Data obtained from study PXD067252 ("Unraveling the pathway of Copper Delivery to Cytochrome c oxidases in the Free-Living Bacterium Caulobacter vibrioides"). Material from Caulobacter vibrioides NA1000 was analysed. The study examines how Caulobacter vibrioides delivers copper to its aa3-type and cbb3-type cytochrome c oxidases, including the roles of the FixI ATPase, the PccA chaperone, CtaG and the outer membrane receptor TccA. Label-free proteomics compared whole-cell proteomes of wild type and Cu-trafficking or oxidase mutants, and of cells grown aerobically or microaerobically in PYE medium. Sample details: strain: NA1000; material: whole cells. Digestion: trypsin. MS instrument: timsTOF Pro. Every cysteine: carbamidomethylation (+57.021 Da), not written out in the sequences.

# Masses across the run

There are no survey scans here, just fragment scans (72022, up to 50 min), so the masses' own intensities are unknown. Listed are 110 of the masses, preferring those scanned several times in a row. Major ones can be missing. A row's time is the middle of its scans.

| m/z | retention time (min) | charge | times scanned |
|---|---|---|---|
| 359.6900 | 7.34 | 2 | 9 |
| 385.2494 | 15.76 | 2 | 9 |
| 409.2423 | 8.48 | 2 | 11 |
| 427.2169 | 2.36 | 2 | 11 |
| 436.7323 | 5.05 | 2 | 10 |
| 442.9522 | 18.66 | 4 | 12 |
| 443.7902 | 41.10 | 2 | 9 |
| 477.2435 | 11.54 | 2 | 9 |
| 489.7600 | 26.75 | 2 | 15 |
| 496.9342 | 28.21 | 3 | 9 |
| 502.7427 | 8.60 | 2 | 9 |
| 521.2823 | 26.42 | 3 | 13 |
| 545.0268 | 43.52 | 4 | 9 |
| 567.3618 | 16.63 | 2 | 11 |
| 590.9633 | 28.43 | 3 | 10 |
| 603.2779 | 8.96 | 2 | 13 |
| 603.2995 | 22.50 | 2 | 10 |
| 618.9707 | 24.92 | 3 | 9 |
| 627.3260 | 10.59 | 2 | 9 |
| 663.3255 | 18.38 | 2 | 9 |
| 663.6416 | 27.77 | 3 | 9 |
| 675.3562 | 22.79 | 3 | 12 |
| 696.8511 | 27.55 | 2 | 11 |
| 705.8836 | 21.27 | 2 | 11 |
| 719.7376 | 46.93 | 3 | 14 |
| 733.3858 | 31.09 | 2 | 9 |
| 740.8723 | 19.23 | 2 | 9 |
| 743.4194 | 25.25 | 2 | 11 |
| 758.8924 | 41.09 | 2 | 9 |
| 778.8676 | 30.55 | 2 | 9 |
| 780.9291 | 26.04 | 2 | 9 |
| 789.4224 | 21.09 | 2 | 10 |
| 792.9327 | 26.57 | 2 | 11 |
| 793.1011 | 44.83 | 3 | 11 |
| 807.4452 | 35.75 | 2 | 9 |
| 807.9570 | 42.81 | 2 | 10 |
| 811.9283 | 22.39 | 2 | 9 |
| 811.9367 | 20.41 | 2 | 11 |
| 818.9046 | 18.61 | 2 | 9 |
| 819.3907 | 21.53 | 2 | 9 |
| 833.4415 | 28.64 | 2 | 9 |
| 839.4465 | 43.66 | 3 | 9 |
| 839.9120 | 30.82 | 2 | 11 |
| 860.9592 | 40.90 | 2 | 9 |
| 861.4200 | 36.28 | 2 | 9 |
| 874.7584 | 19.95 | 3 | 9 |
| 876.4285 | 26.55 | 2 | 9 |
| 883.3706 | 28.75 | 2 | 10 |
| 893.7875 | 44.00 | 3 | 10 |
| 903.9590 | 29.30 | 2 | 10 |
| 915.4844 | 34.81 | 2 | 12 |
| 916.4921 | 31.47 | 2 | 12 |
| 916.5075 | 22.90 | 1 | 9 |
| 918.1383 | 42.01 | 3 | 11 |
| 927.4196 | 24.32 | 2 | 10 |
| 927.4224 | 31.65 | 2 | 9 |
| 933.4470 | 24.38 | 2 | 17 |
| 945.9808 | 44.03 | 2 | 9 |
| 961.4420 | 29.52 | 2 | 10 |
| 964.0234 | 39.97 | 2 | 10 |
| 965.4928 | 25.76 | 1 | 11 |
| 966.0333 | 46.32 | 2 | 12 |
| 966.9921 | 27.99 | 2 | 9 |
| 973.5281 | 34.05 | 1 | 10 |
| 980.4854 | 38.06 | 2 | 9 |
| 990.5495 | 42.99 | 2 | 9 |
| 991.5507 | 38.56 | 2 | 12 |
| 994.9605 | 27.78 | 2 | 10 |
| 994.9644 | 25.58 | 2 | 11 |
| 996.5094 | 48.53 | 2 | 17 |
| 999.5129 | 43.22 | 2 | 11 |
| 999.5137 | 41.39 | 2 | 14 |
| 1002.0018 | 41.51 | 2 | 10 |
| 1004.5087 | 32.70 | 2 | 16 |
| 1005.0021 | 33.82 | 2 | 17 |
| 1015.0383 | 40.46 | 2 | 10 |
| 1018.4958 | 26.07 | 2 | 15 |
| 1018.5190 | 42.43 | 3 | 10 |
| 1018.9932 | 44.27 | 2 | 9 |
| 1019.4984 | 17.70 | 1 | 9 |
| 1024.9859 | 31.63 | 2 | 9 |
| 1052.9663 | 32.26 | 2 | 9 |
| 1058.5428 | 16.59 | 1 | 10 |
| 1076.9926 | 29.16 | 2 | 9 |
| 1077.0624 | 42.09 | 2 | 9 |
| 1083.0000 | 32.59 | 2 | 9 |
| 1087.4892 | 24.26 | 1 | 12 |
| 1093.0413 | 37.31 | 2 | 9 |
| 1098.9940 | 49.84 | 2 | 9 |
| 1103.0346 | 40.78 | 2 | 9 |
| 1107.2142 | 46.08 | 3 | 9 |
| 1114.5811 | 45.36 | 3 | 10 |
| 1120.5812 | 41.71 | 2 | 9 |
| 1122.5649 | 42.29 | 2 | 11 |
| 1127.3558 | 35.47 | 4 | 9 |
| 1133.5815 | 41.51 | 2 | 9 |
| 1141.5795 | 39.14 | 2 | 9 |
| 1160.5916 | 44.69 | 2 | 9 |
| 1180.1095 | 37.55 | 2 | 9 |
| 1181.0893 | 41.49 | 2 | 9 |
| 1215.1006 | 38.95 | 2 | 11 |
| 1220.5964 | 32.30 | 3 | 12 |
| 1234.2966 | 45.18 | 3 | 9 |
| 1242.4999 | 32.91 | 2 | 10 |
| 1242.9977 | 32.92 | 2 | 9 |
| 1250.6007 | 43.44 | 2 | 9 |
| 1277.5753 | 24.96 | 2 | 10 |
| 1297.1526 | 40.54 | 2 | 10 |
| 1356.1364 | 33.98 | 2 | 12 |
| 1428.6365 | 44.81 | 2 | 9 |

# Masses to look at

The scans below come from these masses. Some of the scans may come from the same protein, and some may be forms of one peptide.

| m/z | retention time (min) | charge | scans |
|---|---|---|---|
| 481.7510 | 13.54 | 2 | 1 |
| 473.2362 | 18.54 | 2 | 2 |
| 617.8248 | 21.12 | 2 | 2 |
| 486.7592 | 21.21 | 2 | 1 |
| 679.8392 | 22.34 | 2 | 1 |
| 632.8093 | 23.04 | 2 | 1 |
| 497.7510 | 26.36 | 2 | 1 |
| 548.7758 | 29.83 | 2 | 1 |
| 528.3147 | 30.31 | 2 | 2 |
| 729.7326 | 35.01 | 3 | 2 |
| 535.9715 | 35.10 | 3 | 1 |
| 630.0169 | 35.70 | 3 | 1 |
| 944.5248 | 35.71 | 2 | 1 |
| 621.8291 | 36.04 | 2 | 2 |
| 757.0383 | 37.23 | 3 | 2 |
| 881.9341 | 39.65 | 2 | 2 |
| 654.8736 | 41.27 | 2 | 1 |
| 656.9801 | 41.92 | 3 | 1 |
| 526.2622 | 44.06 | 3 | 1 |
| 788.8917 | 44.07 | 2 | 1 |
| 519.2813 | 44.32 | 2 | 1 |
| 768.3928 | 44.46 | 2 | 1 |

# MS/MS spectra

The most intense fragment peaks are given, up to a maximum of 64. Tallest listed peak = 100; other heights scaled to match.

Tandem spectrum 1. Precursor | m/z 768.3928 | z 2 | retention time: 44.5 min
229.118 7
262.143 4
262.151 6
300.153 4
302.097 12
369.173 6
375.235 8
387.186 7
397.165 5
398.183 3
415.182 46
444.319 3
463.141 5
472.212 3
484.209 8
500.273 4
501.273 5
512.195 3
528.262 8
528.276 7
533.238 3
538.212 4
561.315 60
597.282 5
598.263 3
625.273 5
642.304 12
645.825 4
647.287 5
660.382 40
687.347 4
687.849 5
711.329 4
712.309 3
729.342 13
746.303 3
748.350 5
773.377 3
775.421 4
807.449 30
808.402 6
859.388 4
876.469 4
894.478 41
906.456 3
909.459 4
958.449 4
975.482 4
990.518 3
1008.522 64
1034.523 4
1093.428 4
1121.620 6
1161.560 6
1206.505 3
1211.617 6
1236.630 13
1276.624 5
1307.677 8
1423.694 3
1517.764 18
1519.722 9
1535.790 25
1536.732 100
Peak labels:
mz,ion
229.118,b2
262.151,y2
300.153,b3
302.097,internal DAD
375.235,y3
387.186,a4
397.165,b4-H2O
415.182,b4
500.273,a5
528.262,b5
561.315,y4
625.273,b6-NH3
642.304,b6
645.825,y11-NH3^2+
660.382,y5
711.329,b7-H2O
712.309,b7-NH3
729.342,b7
807.449,y6
859.388,b8-NH3
876.469,y7-H2O
894.478,y7
958.449,b9-NH3
975.482,b9
990.518,y8-H2O
1008.522,y8
1121.620,y9
1161.560,b10
1236.630,y10
1307.677,y11
1535.790,p
Possible peptides:
- IDADLNSFVWLSR (confident, 99%)
Source protein: Cytochrome b (CCNA_00506, A0A0H3C607)

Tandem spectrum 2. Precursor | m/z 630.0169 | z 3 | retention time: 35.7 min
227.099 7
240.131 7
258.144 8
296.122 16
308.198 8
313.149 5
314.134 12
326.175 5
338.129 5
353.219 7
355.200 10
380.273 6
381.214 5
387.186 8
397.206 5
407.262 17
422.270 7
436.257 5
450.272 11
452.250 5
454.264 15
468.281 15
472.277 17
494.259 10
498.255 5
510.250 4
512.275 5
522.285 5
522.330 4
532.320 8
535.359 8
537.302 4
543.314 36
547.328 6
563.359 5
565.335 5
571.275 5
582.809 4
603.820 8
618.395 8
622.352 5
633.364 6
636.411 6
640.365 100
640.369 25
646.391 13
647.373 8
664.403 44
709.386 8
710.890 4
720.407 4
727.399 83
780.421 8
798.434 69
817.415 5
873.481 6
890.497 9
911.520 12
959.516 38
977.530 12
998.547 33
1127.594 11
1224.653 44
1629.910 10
Peak labels:
mz,ion
240.131,b2-H2O
258.144,b2
296.122,internal PES-H2O
308.198,internal PLP
314.134,internal PES
355.200,b3
397.206,internal ALT(-18.01)E
407.262,internal PLPV
450.272,b4-H2O
454.264,y4-H2O
468.281,b4
472.277,y4
494.259,internal PALT(-18.01)E
498.255,internal PESIA
537.302,b10-NH3^2+
543.314,y5
547.328,b5-H2O
565.335,b5
603.820,y12-H2O^2+
622.352,y6-H2O
633.364,internal PLPVPE
636.411,a6
640.365,y6
646.391,b6-H2O
647.373,b6-NH3
664.403,b6
709.386,y7-H2O
710.890,y14^2+
727.399,y7
780.421,y8-H2O
798.434,y8
873.481,b8-NH3
890.497,b8
911.520,y9
959.516,b9-H2O
977.530,b9
998.547,y10
1127.594,y11
1224.653,y12
Possible peptides:
- EKPLPVPESIASPALT(-18.01)EK (possible, 60%)
- EKPLPVPESIASPALTE(-18.01)K (unlikely, 25%)
Source protein: Cytochrome b (CCNA_00506, A0A0H3C607)

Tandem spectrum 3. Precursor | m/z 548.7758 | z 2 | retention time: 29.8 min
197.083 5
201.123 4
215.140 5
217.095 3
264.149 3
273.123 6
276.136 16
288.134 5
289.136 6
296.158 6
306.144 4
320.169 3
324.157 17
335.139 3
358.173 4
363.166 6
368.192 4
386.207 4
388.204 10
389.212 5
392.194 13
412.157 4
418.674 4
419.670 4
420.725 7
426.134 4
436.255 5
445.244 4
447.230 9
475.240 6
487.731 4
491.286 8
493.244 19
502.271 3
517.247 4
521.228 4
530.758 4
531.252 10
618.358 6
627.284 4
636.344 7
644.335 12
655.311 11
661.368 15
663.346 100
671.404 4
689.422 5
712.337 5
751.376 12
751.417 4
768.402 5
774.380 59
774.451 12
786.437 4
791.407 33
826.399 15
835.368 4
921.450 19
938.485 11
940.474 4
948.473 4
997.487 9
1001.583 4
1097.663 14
Peak labels:
mz,ion
276.136,internal FQ
288.134,b3-H2O
306.144,b3
363.166,internal SFQ
392.194,y3
475.240,y4-H2O
493.244,y4
663.346,y6
774.380,y7-NH3
791.407,y7
921.450,y8-NH3
938.485,y8
Possible peptides:
- ASFQLGTNMK (confident, 98%)
Source protein: RNA polymerase EcfG family sigma factor sigT (sigT, A0A0H3CDS0)

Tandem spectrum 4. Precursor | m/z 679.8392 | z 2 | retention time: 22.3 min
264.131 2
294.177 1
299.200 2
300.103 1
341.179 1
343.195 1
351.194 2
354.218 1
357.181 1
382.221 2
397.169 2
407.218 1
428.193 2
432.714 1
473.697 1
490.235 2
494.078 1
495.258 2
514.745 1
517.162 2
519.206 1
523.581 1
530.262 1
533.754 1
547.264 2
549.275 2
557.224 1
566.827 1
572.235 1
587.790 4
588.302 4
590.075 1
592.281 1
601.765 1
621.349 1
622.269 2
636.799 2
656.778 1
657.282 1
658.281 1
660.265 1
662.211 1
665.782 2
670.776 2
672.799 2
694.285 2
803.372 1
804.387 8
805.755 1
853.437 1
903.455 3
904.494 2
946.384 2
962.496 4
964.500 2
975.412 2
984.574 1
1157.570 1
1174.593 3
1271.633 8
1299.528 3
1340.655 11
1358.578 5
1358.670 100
Peak labels:
mz,ion
264.131,b3-H2O
294.177,y2
397.169,b4
432.714,b8^2+
495.258,y4
530.262,y9-H2O^2+
587.790,y10^2+
592.281,y5-H2O
962.496,y8
1157.570,y10-NH3
1174.593,y10
1271.633,y11
1358.670,p
Possible peptides:
- SPPDPVRDNSFK (probable, 90%)
Source protein: RNA polymerase EcfG family sigma factor sigT (sigT, A0A0H3CDS0)

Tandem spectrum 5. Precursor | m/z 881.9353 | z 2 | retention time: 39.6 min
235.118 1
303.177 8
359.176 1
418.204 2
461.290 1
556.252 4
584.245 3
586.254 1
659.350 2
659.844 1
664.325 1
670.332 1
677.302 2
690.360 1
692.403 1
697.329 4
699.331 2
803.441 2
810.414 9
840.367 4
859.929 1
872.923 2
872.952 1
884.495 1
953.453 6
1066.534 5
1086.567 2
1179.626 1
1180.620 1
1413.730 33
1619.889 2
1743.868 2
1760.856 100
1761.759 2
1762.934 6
Peak labels:
mz,ion
303.177,y2
418.204,y3
461.290,internal PHLI
556.252,a5
584.245,b5
664.325,b11-H2O^2+
677.302,y5
697.329,b6
810.414,b7
840.367,y6
872.923,p-H2O^2+
953.453,y7
1066.534,y8
1086.567,b9
1179.626,y9
1180.620,y9 13C
1413.730,y11
Possible peptides:
- SFDPHLILYCVDQR (confident, 99%)
Source protein: Arginine--tRNA ligase (argS, B8H4W0)

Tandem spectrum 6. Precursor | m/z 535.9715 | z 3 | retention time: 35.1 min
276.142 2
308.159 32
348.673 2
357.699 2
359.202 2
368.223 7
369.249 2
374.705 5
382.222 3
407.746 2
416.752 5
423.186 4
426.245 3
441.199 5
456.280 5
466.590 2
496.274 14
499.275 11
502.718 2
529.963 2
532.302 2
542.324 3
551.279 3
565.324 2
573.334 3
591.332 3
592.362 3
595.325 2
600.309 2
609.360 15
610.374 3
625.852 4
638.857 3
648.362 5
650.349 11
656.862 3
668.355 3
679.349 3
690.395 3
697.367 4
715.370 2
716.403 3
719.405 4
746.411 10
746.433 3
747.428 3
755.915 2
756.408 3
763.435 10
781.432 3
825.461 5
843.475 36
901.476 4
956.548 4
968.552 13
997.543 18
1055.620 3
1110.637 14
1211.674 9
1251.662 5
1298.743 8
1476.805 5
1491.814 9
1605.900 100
Peak labels:
mz,ion
276.142,b5^2+
308.159,b3
382.222,b7^2+
423.186,b4
456.280,internal DKVI
496.274,y4
499.275,b9^2+
529.963,p-H2O^3+
551.279,b5
592.362,y10^2+
609.360,y5
650.349,b6
656.862,b12^2+
697.367,internal PHLTTF
746.411,y6
763.435,b7
825.461,y7-H2O
843.475,y7
956.548,y8
997.543,b9
1055.620,y9
1110.637,b10
1211.674,b11
1298.743,y11
1605.900,p
Possible peptides:
- LPD(-18.01)DKVIPHLTTFK (likely, 65%)
- something unlisted (unlikely, 35%)
Source protein: Cytochrome b (CCNA_00506, A0A0H3C607), if the peptide is right

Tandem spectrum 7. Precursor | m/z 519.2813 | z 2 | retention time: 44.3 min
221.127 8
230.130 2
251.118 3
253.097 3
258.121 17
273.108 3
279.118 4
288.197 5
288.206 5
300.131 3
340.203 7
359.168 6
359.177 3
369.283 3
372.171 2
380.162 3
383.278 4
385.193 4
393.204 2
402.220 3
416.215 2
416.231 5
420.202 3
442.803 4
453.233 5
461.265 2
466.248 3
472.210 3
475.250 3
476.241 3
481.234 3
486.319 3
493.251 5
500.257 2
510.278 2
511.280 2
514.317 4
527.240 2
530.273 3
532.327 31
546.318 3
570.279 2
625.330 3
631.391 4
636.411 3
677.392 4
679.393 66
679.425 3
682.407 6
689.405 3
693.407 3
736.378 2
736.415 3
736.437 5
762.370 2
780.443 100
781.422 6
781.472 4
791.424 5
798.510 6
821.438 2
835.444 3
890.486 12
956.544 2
Peak labels:
mz,ion
230.130,a2
258.121,b2
279.118,internal FM
288.206,y2
340.203,y5^2+
359.168,b3
380.162,internal TFM
383.278,y3-H2O
475.250,y7-NH3^2+
510.278,p-H2O^2+
514.317,y4-H2O
532.327,y4
679.393,y5
780.443,y6
Possible peptides:
- AWTFMILR (probable, 95%)
Source protein: RNA polymerase EcfG family sigma factor sigT (sigT, A0A0H3CDS0)

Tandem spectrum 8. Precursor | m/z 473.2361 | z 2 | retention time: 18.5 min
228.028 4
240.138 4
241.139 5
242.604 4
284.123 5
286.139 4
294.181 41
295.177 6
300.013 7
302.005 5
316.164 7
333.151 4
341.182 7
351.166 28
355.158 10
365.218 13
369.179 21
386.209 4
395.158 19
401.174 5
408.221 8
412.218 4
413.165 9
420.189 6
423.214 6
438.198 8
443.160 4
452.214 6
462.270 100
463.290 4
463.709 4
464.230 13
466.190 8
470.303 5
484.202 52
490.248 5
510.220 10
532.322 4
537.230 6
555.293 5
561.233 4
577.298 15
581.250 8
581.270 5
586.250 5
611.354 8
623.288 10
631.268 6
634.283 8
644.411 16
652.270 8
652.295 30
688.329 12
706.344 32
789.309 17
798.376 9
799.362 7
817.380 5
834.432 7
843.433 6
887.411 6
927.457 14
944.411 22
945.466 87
Peak labels:
mz,ion
240.138,b2
242.604,b4^2+
284.123,internal DPA
294.181,y2
316.164,internal PAF
341.182,a3
351.166,b3-H2O
365.218,y3
369.179,b3
413.165,internal EDPA
462.270,y4
464.230,p-H2O^2+
466.190,b4-H2O
484.202,b4
577.298,y5
581.250,b5
634.283,b6-H2O
652.295,b6
688.329,y6-H2O
706.344,y6
799.362,b7
834.432,y7
945.466,p
Possible peptides:
- (-17.03)-QKEDPAFK (confident, 99%)
Source protein: Arginine--tRNA ligase (argS, B8H4W0)

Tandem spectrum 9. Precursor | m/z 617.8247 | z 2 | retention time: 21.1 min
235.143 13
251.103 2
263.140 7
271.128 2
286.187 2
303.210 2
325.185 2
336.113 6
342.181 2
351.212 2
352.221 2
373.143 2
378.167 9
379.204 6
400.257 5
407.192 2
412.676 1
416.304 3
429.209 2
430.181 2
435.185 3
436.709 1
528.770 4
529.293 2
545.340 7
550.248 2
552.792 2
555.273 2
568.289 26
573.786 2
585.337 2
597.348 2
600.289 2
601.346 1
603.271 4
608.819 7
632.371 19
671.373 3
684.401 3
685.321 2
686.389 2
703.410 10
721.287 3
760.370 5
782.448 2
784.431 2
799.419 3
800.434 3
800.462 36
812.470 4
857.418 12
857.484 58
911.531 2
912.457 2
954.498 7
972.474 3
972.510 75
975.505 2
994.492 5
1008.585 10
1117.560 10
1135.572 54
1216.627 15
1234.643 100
Peak labels:
mz,ion
235.143,a2
263.140,b2
286.187,y2-NH3
303.210,y2
378.167,b3
407.192,a4
435.185,b4
545.340,y4
568.289,y10^2+
603.271,b6
608.819,p-H2O^2+
632.371,y5
686.389,y6-NH3
703.410,y6
782.448,y7-H2O
800.462,y7
857.484,y8
954.498,y9-H2O
972.510,y9
1117.560,y10-H2O
1135.572,y10
1234.643,p
Possible peptides:
- VYDGPASELKR (confident, 99%)
Source protein: Phosphonates import ATP-binding protein PhnC (phnC, Q9AB70)

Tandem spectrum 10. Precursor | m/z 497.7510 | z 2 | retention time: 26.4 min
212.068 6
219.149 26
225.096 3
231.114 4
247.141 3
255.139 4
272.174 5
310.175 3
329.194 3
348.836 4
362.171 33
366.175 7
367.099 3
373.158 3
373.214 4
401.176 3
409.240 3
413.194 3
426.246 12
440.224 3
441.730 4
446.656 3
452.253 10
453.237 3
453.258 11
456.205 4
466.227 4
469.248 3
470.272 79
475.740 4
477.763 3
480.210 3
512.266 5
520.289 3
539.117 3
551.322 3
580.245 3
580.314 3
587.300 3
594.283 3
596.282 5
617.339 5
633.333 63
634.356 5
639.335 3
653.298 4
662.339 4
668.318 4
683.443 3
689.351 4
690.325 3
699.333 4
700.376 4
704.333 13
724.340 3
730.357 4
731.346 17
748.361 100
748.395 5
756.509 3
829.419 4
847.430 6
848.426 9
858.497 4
Peak labels:
mz,ion
219.149,a2
247.141,b2
272.174,y2
362.171,b3
366.175,y6-NH3^2+
373.214,y3
470.272,y4
633.333,y5
730.357,y6-H2O
748.361,y6
829.419,y7-H2O
847.430,y7
Possible peptides:
- FVDYPTPR (confident, 99%)
Source protein: Cytochrome b (CCNA_00506, A0A0H3C607)

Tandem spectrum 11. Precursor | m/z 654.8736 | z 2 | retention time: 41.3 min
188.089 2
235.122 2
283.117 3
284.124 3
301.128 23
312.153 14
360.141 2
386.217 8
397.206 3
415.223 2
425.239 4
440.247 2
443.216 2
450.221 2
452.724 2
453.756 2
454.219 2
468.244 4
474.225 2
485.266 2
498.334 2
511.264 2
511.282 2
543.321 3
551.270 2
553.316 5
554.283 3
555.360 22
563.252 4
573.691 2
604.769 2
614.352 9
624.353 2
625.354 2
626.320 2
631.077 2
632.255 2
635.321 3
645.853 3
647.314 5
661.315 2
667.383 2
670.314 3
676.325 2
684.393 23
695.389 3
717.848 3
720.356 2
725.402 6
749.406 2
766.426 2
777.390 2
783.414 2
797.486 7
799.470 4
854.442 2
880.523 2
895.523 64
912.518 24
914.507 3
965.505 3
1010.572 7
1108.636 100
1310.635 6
Peak labels:
mz,ion
283.117,b3-H2O
284.124,internal GPE
301.128,b3
397.206,internal GPEL
511.264,b5
543.321,y5
614.352,y6
624.353,b6
645.853,p-H2O^2+
667.383,y7-H2O
695.389,b7
766.426,b8
895.523,y9
Possible peptides:
- GGWLPIAAGPELK (likely, 80%)
- something unlisted (unlikely, 20%)
Source protein: L,D-transpeptidase LdtD (ldtD, A0A0H3C6Z6), if the peptide is right

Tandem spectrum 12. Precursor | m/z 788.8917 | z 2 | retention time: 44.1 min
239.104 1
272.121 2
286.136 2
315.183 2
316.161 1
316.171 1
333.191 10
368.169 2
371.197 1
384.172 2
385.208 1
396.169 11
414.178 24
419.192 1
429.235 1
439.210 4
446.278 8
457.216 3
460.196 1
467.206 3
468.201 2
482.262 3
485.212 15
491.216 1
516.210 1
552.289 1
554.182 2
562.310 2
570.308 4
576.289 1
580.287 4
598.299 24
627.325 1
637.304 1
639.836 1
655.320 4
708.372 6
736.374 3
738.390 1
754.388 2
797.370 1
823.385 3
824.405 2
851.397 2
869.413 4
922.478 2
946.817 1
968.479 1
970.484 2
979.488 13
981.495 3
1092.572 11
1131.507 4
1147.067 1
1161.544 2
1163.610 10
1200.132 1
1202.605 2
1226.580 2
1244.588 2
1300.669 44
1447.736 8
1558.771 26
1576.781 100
Peak labels:
mz,ion
315.183,y2-H2O
333.191,y2
385.208,internal LGVD
396.169,b3-H2O
414.178,b3
419.192,internal GVDF
446.278,y3
457.216,a4
467.206,b4-H2O
485.212,b4
491.216,internal DFDL
570.308,a5
580.287,b5-H2O
598.299,b5
627.325,a6
637.304,b6-H2O
655.320,b6
708.372,y5
736.374,b7-H2O
754.388,b7
851.397,b8-H2O
869.413,b8
979.488,y8
1092.572,y9
1131.507,b10
1163.610,y10
1226.580,b11-H2O
1244.588,b11
1300.669,y11
1447.736,y12
1576.781,p
Possible peptides:
- EFHALGVDFDLWK (confident, 99%)
Source protein: Arginine--tRNA ligase (argS, B8H4W0)

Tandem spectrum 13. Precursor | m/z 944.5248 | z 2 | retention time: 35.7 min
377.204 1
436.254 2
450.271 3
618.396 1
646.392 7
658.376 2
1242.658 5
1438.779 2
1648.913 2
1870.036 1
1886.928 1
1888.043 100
Peak labels:
mz,ion
377.204,y3
450.271,b4
618.396,a6
646.392,b6
658.376,y6
1242.658,y12
1438.779,y14
1648.913,y16
1888.043,p
Possible peptides:
- (-18.01)-EKPLPVPESIASPALTEK (possible, 40%)
- something unlisted (possible, 60%)
Source protein: Cytochrome b (CCNA_00506, A0A0H3C607), if the peptide is right

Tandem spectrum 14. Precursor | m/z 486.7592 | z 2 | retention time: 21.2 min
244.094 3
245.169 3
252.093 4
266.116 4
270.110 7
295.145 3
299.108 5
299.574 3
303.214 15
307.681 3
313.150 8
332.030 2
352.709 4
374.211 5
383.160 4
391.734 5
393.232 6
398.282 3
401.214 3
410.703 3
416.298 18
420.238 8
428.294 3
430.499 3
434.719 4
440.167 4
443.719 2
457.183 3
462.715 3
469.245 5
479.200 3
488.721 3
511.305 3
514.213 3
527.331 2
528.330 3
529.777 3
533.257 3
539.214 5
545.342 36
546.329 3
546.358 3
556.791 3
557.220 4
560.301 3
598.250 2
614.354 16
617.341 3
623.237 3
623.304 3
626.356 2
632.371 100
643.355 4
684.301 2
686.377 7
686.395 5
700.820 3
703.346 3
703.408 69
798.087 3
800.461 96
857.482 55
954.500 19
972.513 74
Compared with scan 9, this peptide measures about 262.13 Da lighter. Recurring here: that scan's y2, y4, y5, y6, y7 and y8.
Peak labels:
mz,ion
270.110,b3
303.214,y2
307.681,y5-H2O^2+
313.150,internal GPAS
391.734,y7-H2O^2+
416.298,y3
420.238,y8-H2O^2+
527.331,y4-H2O
539.214,b6-H2O
545.342,y4
557.220,b6
614.354,y5-H2O
632.371,y5
686.377,y6-NH3
703.408,y6
800.461,y7
857.482,y8
972.513,p
Possible peptides:
- DGPASELKR (confident, 99%)
Source protein: Phosphonates import ATP-binding protein PhnC (phnC, Q9AB70)

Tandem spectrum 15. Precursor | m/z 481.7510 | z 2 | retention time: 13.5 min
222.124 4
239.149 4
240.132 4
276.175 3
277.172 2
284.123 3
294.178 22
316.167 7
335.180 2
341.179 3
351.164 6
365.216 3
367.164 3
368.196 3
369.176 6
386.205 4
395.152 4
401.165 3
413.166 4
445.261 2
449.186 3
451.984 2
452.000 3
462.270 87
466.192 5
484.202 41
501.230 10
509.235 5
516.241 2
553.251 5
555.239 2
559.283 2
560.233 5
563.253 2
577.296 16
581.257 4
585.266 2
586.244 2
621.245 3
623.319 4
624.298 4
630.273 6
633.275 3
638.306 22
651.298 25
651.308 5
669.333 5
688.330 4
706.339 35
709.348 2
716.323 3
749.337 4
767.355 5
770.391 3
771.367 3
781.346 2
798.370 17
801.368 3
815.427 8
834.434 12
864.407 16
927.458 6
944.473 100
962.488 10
Against scan 8, this peptide measures about 17.03 Da heavier. Recurring here: scan 8's y2, y3, y4, y5, y6 and y7. Moved by the same mass: scan 8's b3 to 386.205, b4 to 501.230.
Peak labels:
mz,ion
239.149,b2-H2O
240.132,b2-NH3
284.123,internal DPA
294.178,y2
316.167,internal PAF
365.216,y3
368.196,b3-H2O
369.176,b3-NH3
386.205,b3
413.166,internal EDPA
462.270,y4
484.202,b4-NH3
501.230,b4
559.283,y5-H2O
577.296,y5
581.257,b5-NH3
651.308,b6-H2O
688.330,y6-H2O
706.339,y6
798.370,b7-H2O
834.434,y7
962.488,p
Possible peptides:
- QKEDPAFK (confident, 99%)
Source protein: Arginine--tRNA ligase (argS, B8H4W0)

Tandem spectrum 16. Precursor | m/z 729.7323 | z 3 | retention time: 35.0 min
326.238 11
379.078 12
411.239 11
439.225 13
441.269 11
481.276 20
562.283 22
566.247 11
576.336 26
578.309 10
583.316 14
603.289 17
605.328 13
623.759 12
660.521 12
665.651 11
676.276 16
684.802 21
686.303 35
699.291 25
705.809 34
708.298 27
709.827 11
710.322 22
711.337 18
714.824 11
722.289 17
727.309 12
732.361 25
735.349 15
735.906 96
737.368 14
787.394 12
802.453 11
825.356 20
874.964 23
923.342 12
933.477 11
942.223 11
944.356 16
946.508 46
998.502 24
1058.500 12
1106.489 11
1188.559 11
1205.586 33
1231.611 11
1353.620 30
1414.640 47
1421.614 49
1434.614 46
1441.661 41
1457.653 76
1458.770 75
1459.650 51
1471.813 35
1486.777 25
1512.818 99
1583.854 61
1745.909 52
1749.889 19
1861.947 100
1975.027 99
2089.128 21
Peak labels:
mz,ion
441.269,b4
946.508,y8
1512.818,y14
1583.854,y15
1745.909,b17-NH3
1861.947,y17
1975.027,y18
Possible peptides:
- VLIDYAGPNVAKPMHVGHLR (probable, 90%)
Source protein: Arginine--tRNA ligase (argS, B8H4W0)

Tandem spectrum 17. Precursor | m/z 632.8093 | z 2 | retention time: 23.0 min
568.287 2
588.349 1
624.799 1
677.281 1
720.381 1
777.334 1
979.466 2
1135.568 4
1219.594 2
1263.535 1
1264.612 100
Peak labels:
mz,ion
568.287,y9^2+
588.349,y5
979.466,y8
1135.568,y9
1264.612,p
Possible peptides:
- ERMEMQATLR (probable, 90%)
Source protein: DUF6249 domain-containing protein (CCNA_03893, A0A0H3ICS3)

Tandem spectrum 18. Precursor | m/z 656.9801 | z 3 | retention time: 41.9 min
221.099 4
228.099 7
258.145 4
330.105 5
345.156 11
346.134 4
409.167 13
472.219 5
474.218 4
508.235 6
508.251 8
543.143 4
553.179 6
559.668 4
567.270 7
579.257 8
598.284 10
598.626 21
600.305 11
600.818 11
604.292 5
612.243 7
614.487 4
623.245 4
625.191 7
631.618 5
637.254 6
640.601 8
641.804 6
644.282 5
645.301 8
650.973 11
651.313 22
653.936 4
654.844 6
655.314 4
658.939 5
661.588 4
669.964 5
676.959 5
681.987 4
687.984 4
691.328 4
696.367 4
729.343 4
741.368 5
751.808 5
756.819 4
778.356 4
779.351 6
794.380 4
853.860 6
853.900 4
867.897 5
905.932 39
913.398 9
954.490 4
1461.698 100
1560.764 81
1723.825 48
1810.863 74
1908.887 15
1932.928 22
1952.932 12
Peak labels:
mz,ion
228.099,b3-H2O
409.167,b4
508.235,b5
567.270,y5
600.305,y10^2+
604.292,y15^3+
650.973,p-H2O^3+
651.313,b11^2+
655.314,b6
853.900,y14-NH3^2+
905.932,y15^2+
1461.698,y12
1560.764,y13
1723.825,y14
1810.863,y15
Possible peptides:
- GTSYVFDLDRFTSFEGK (confident, 99%)
Source protein: Arginine--tRNA ligase (argS, B8H4W0)

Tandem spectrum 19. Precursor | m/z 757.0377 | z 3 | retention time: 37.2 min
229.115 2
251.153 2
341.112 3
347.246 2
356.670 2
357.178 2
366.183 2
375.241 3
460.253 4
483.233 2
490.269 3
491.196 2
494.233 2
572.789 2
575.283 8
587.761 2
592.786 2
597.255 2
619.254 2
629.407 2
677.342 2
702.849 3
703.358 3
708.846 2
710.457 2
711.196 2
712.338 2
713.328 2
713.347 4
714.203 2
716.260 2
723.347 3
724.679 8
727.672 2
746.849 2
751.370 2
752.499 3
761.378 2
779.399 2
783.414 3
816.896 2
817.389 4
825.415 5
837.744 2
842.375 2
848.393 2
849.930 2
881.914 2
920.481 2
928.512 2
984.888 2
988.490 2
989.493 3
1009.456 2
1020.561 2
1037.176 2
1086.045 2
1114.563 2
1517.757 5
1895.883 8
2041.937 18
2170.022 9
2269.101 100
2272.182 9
Peak labels:
mz,ion
347.246,a3
356.670,y6^2+
375.241,b3
460.253,y4
490.269,b4
572.789,y10^2+
575.283,y5
702.849,y12^2+
712.338,y6
751.370,b6
779.399,b13^2+
816.896,y14^2+
825.415,y7
848.393,b7-NH3
881.914,y15-NH3^2+
988.490,y8
989.493,y8 13C
2041.937,y17
2170.022,y18
2269.101,p
Possible peptides:
- VKFDFNNPYGVYLHDTPSR (confident, 99%)
Source protein: L,D-transpeptidase LdtD (ldtD, A0A0H3C6Z6)

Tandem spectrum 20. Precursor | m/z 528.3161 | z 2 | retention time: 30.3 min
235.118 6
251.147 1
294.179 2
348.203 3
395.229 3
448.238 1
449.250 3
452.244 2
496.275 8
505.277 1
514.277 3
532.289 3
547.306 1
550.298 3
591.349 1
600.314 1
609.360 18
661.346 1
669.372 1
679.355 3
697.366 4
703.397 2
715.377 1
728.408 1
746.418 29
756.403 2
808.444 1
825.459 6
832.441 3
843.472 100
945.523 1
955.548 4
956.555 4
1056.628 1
Peak labels:
mz,ion
235.118,internal PH
251.147,internal HL
294.179,y2
348.203,internal IPH
395.229,y3
449.250,internal PHLT
496.275,y4
550.298,internal PHLTT
591.349,y5-H2O
609.360,y5
697.366,internal PHLTTF
728.408,y6-H2O
746.418,y6
825.459,y7-H2O
843.472,y7
956.555,y8
Possible peptides:
- VIPHLTTFK (confident, 99%)
Source protein: Cytochrome b (CCNA_00506, A0A0H3C607)

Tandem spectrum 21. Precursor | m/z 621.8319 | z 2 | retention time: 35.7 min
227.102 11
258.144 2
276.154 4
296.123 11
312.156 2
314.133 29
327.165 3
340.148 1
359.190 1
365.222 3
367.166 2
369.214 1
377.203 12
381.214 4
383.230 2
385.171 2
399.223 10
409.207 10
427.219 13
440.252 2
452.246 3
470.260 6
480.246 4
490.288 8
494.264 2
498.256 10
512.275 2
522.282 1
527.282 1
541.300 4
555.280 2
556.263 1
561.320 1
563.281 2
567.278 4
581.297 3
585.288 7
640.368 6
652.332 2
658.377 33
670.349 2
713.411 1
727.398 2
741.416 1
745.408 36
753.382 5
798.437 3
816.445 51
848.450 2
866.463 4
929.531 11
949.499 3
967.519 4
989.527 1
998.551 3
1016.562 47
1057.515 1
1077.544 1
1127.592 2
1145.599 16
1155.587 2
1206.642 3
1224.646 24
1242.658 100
Peak labels:
mz,ion
227.102,b2
258.144,y2-H2O
276.154,y2
296.123,b3-H2O
314.133,b3
327.165,internal ASPA
359.190,y3-H2O
369.214,internal IASP
377.203,y3
383.230,internal PALT
399.223,a4
409.207,b4-H2O
427.219,b4
470.260,a5
480.246,b5-H2O
490.288,y4
498.256,b5
512.275,internal PALTE
561.320,y5
567.278,b6-H2O
585.288,b6
640.368,y6-H2O
658.377,y6
727.398,y7-H2O
745.408,y7
753.382,b8
798.437,y8-H2O
816.445,y8
848.450,b9-H2O
866.463,b9
929.531,y9
949.499,b10-H2O
998.551,y10-H2O
1016.562,y10
1127.592,y11-H2O
1145.599,y11
1242.658,p
Possible peptides:
- PESIASPALTEK (confident, 99%)
Source protein: Cytochrome b (CCNA_00506, A0A0H3C607)

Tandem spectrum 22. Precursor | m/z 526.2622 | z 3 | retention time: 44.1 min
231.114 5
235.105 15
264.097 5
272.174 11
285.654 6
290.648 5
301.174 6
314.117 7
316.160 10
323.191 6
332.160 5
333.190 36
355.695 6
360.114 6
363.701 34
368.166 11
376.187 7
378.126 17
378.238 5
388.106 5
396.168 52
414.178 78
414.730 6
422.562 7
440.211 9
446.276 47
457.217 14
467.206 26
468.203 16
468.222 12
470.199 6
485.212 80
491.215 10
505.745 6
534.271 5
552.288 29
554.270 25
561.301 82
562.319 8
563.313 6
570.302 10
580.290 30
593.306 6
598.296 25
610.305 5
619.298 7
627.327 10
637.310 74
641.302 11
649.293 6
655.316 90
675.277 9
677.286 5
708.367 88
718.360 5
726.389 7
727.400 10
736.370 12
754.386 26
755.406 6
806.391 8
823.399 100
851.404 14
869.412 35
Same neutral mass as scan 12, in a different charge state and at about the same time. Shared peaks include scan 12's b4, b5, b6, b7, b8, y2, y3 and y5.
Peak labels:
mz,ion
290.648,b5-H2O^2+
333.190,y2
376.187,internal FDL
378.126,internal DFD
396.168,b3-H2O
414.178,b3
446.276,y3
457.217,a4
467.206,b4-H2O
485.212,b4
491.215,internal DFDL
561.301,y4
570.302,a5
580.290,b5-H2O
598.296,b5
627.327,a6
637.310,b6-H2O
655.316,b6
708.367,y5
726.389,a7
736.370,b7-H2O
754.386,b7
823.399,y6
851.404,b8-H2O
869.412,b8
Possible peptides:
- EFHALGVDFDLWK (confident, 99%)
Source protein: Arginine--tRNA ligase (argS, B8H4W0)

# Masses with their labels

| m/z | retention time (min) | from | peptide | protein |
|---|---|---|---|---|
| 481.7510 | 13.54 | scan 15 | QKEDPAFK | argS |
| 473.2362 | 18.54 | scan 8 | (-17.03)-QKEDPAFK | argS |
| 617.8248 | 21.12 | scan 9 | VYDGPASELKR | phnC |
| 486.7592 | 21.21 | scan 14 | DGPASELKR | phnC |
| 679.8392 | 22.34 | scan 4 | SPPDPVRDNSFK | sigT |
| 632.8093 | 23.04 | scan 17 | ERMEMQATLR | DUF6249 domain-containing protein (A0A0H3ICS3) |
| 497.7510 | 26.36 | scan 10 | FVDYPTPR | Cytochrome b (A0A0H3C607) |
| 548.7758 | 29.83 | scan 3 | ASFQLGTNMK | sigT |
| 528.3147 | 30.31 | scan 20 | VIPHLTTFK | Cytochrome b (A0A0H3C607) |
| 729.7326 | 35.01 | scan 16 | VLIDYAGPNVAKPMHVGHLR | argS |
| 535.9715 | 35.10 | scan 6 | LPD(-18.01)DKVIPHLTTFK (uncertain) | Cytochrome b (A0A0H3C607), if the peptide is right |
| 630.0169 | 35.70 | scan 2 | EKPLPVPESIASPALT(-18.01)EK (site uncertain) | Cytochrome b (A0A0H3C607) |
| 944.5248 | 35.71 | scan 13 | (-18.01)-EKPLPVPESIASPALTEK (only a guess) | Cytochrome b (A0A0H3C607), if the peptide is right |
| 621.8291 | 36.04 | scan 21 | PESIASPALTEK | Cytochrome b (A0A0H3C607) |
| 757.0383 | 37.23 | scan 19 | VKFDFNNPYGVYLHDTPSR | ldtD |
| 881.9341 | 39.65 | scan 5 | SFDPHLILYCVDQR | argS |
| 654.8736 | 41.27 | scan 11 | GGWLPIAAGPELK (uncertain) | ldtD, if the peptide is right |
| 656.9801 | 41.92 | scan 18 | GTSYVFDLDRFTSFEGK | argS |
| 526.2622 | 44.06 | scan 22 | EFHALGVDFDLWK | argS |
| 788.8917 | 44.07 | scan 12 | EFHALGVDFDLWK | argS |
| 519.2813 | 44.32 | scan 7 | AWTFMILR | sigT |
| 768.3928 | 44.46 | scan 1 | IDADLNSFVWLSR | Cytochrome b (A0A0H3C607) |

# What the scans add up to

- Scans 1, 2, 10, 20 and 21: 5 peptides of Cytochrome b (CCNA_00506, A0A0H3C607). These scans cover residues 31-38, 364-372, 374-386 and 407-424 of its 426 residues. Scans 6 and 13 may belong here too.
- Scans 3, 4 and 7: 3 peptides of RNA polymerase EcfG family sigma factor sigT (sigT, A0A0H3CDS0). These scans cover residues 9-20 and 60-77 of its 201 residues.
- Scans 5, 8, 12, 15, 16, 18 and 22: 5 peptides of Arginine--tRNA ligase (argS, B8H4W0). These scans cover residues 116-135, 227-234, 269-281, 351-364 and 464-480 of its 600 residues.
- Scans 9 and 14: 2 peptides of Phosphonates import ATP-binding protein PhnC (phnC, Q9AB70). These scans cover residues 233-243 of its 264 residues.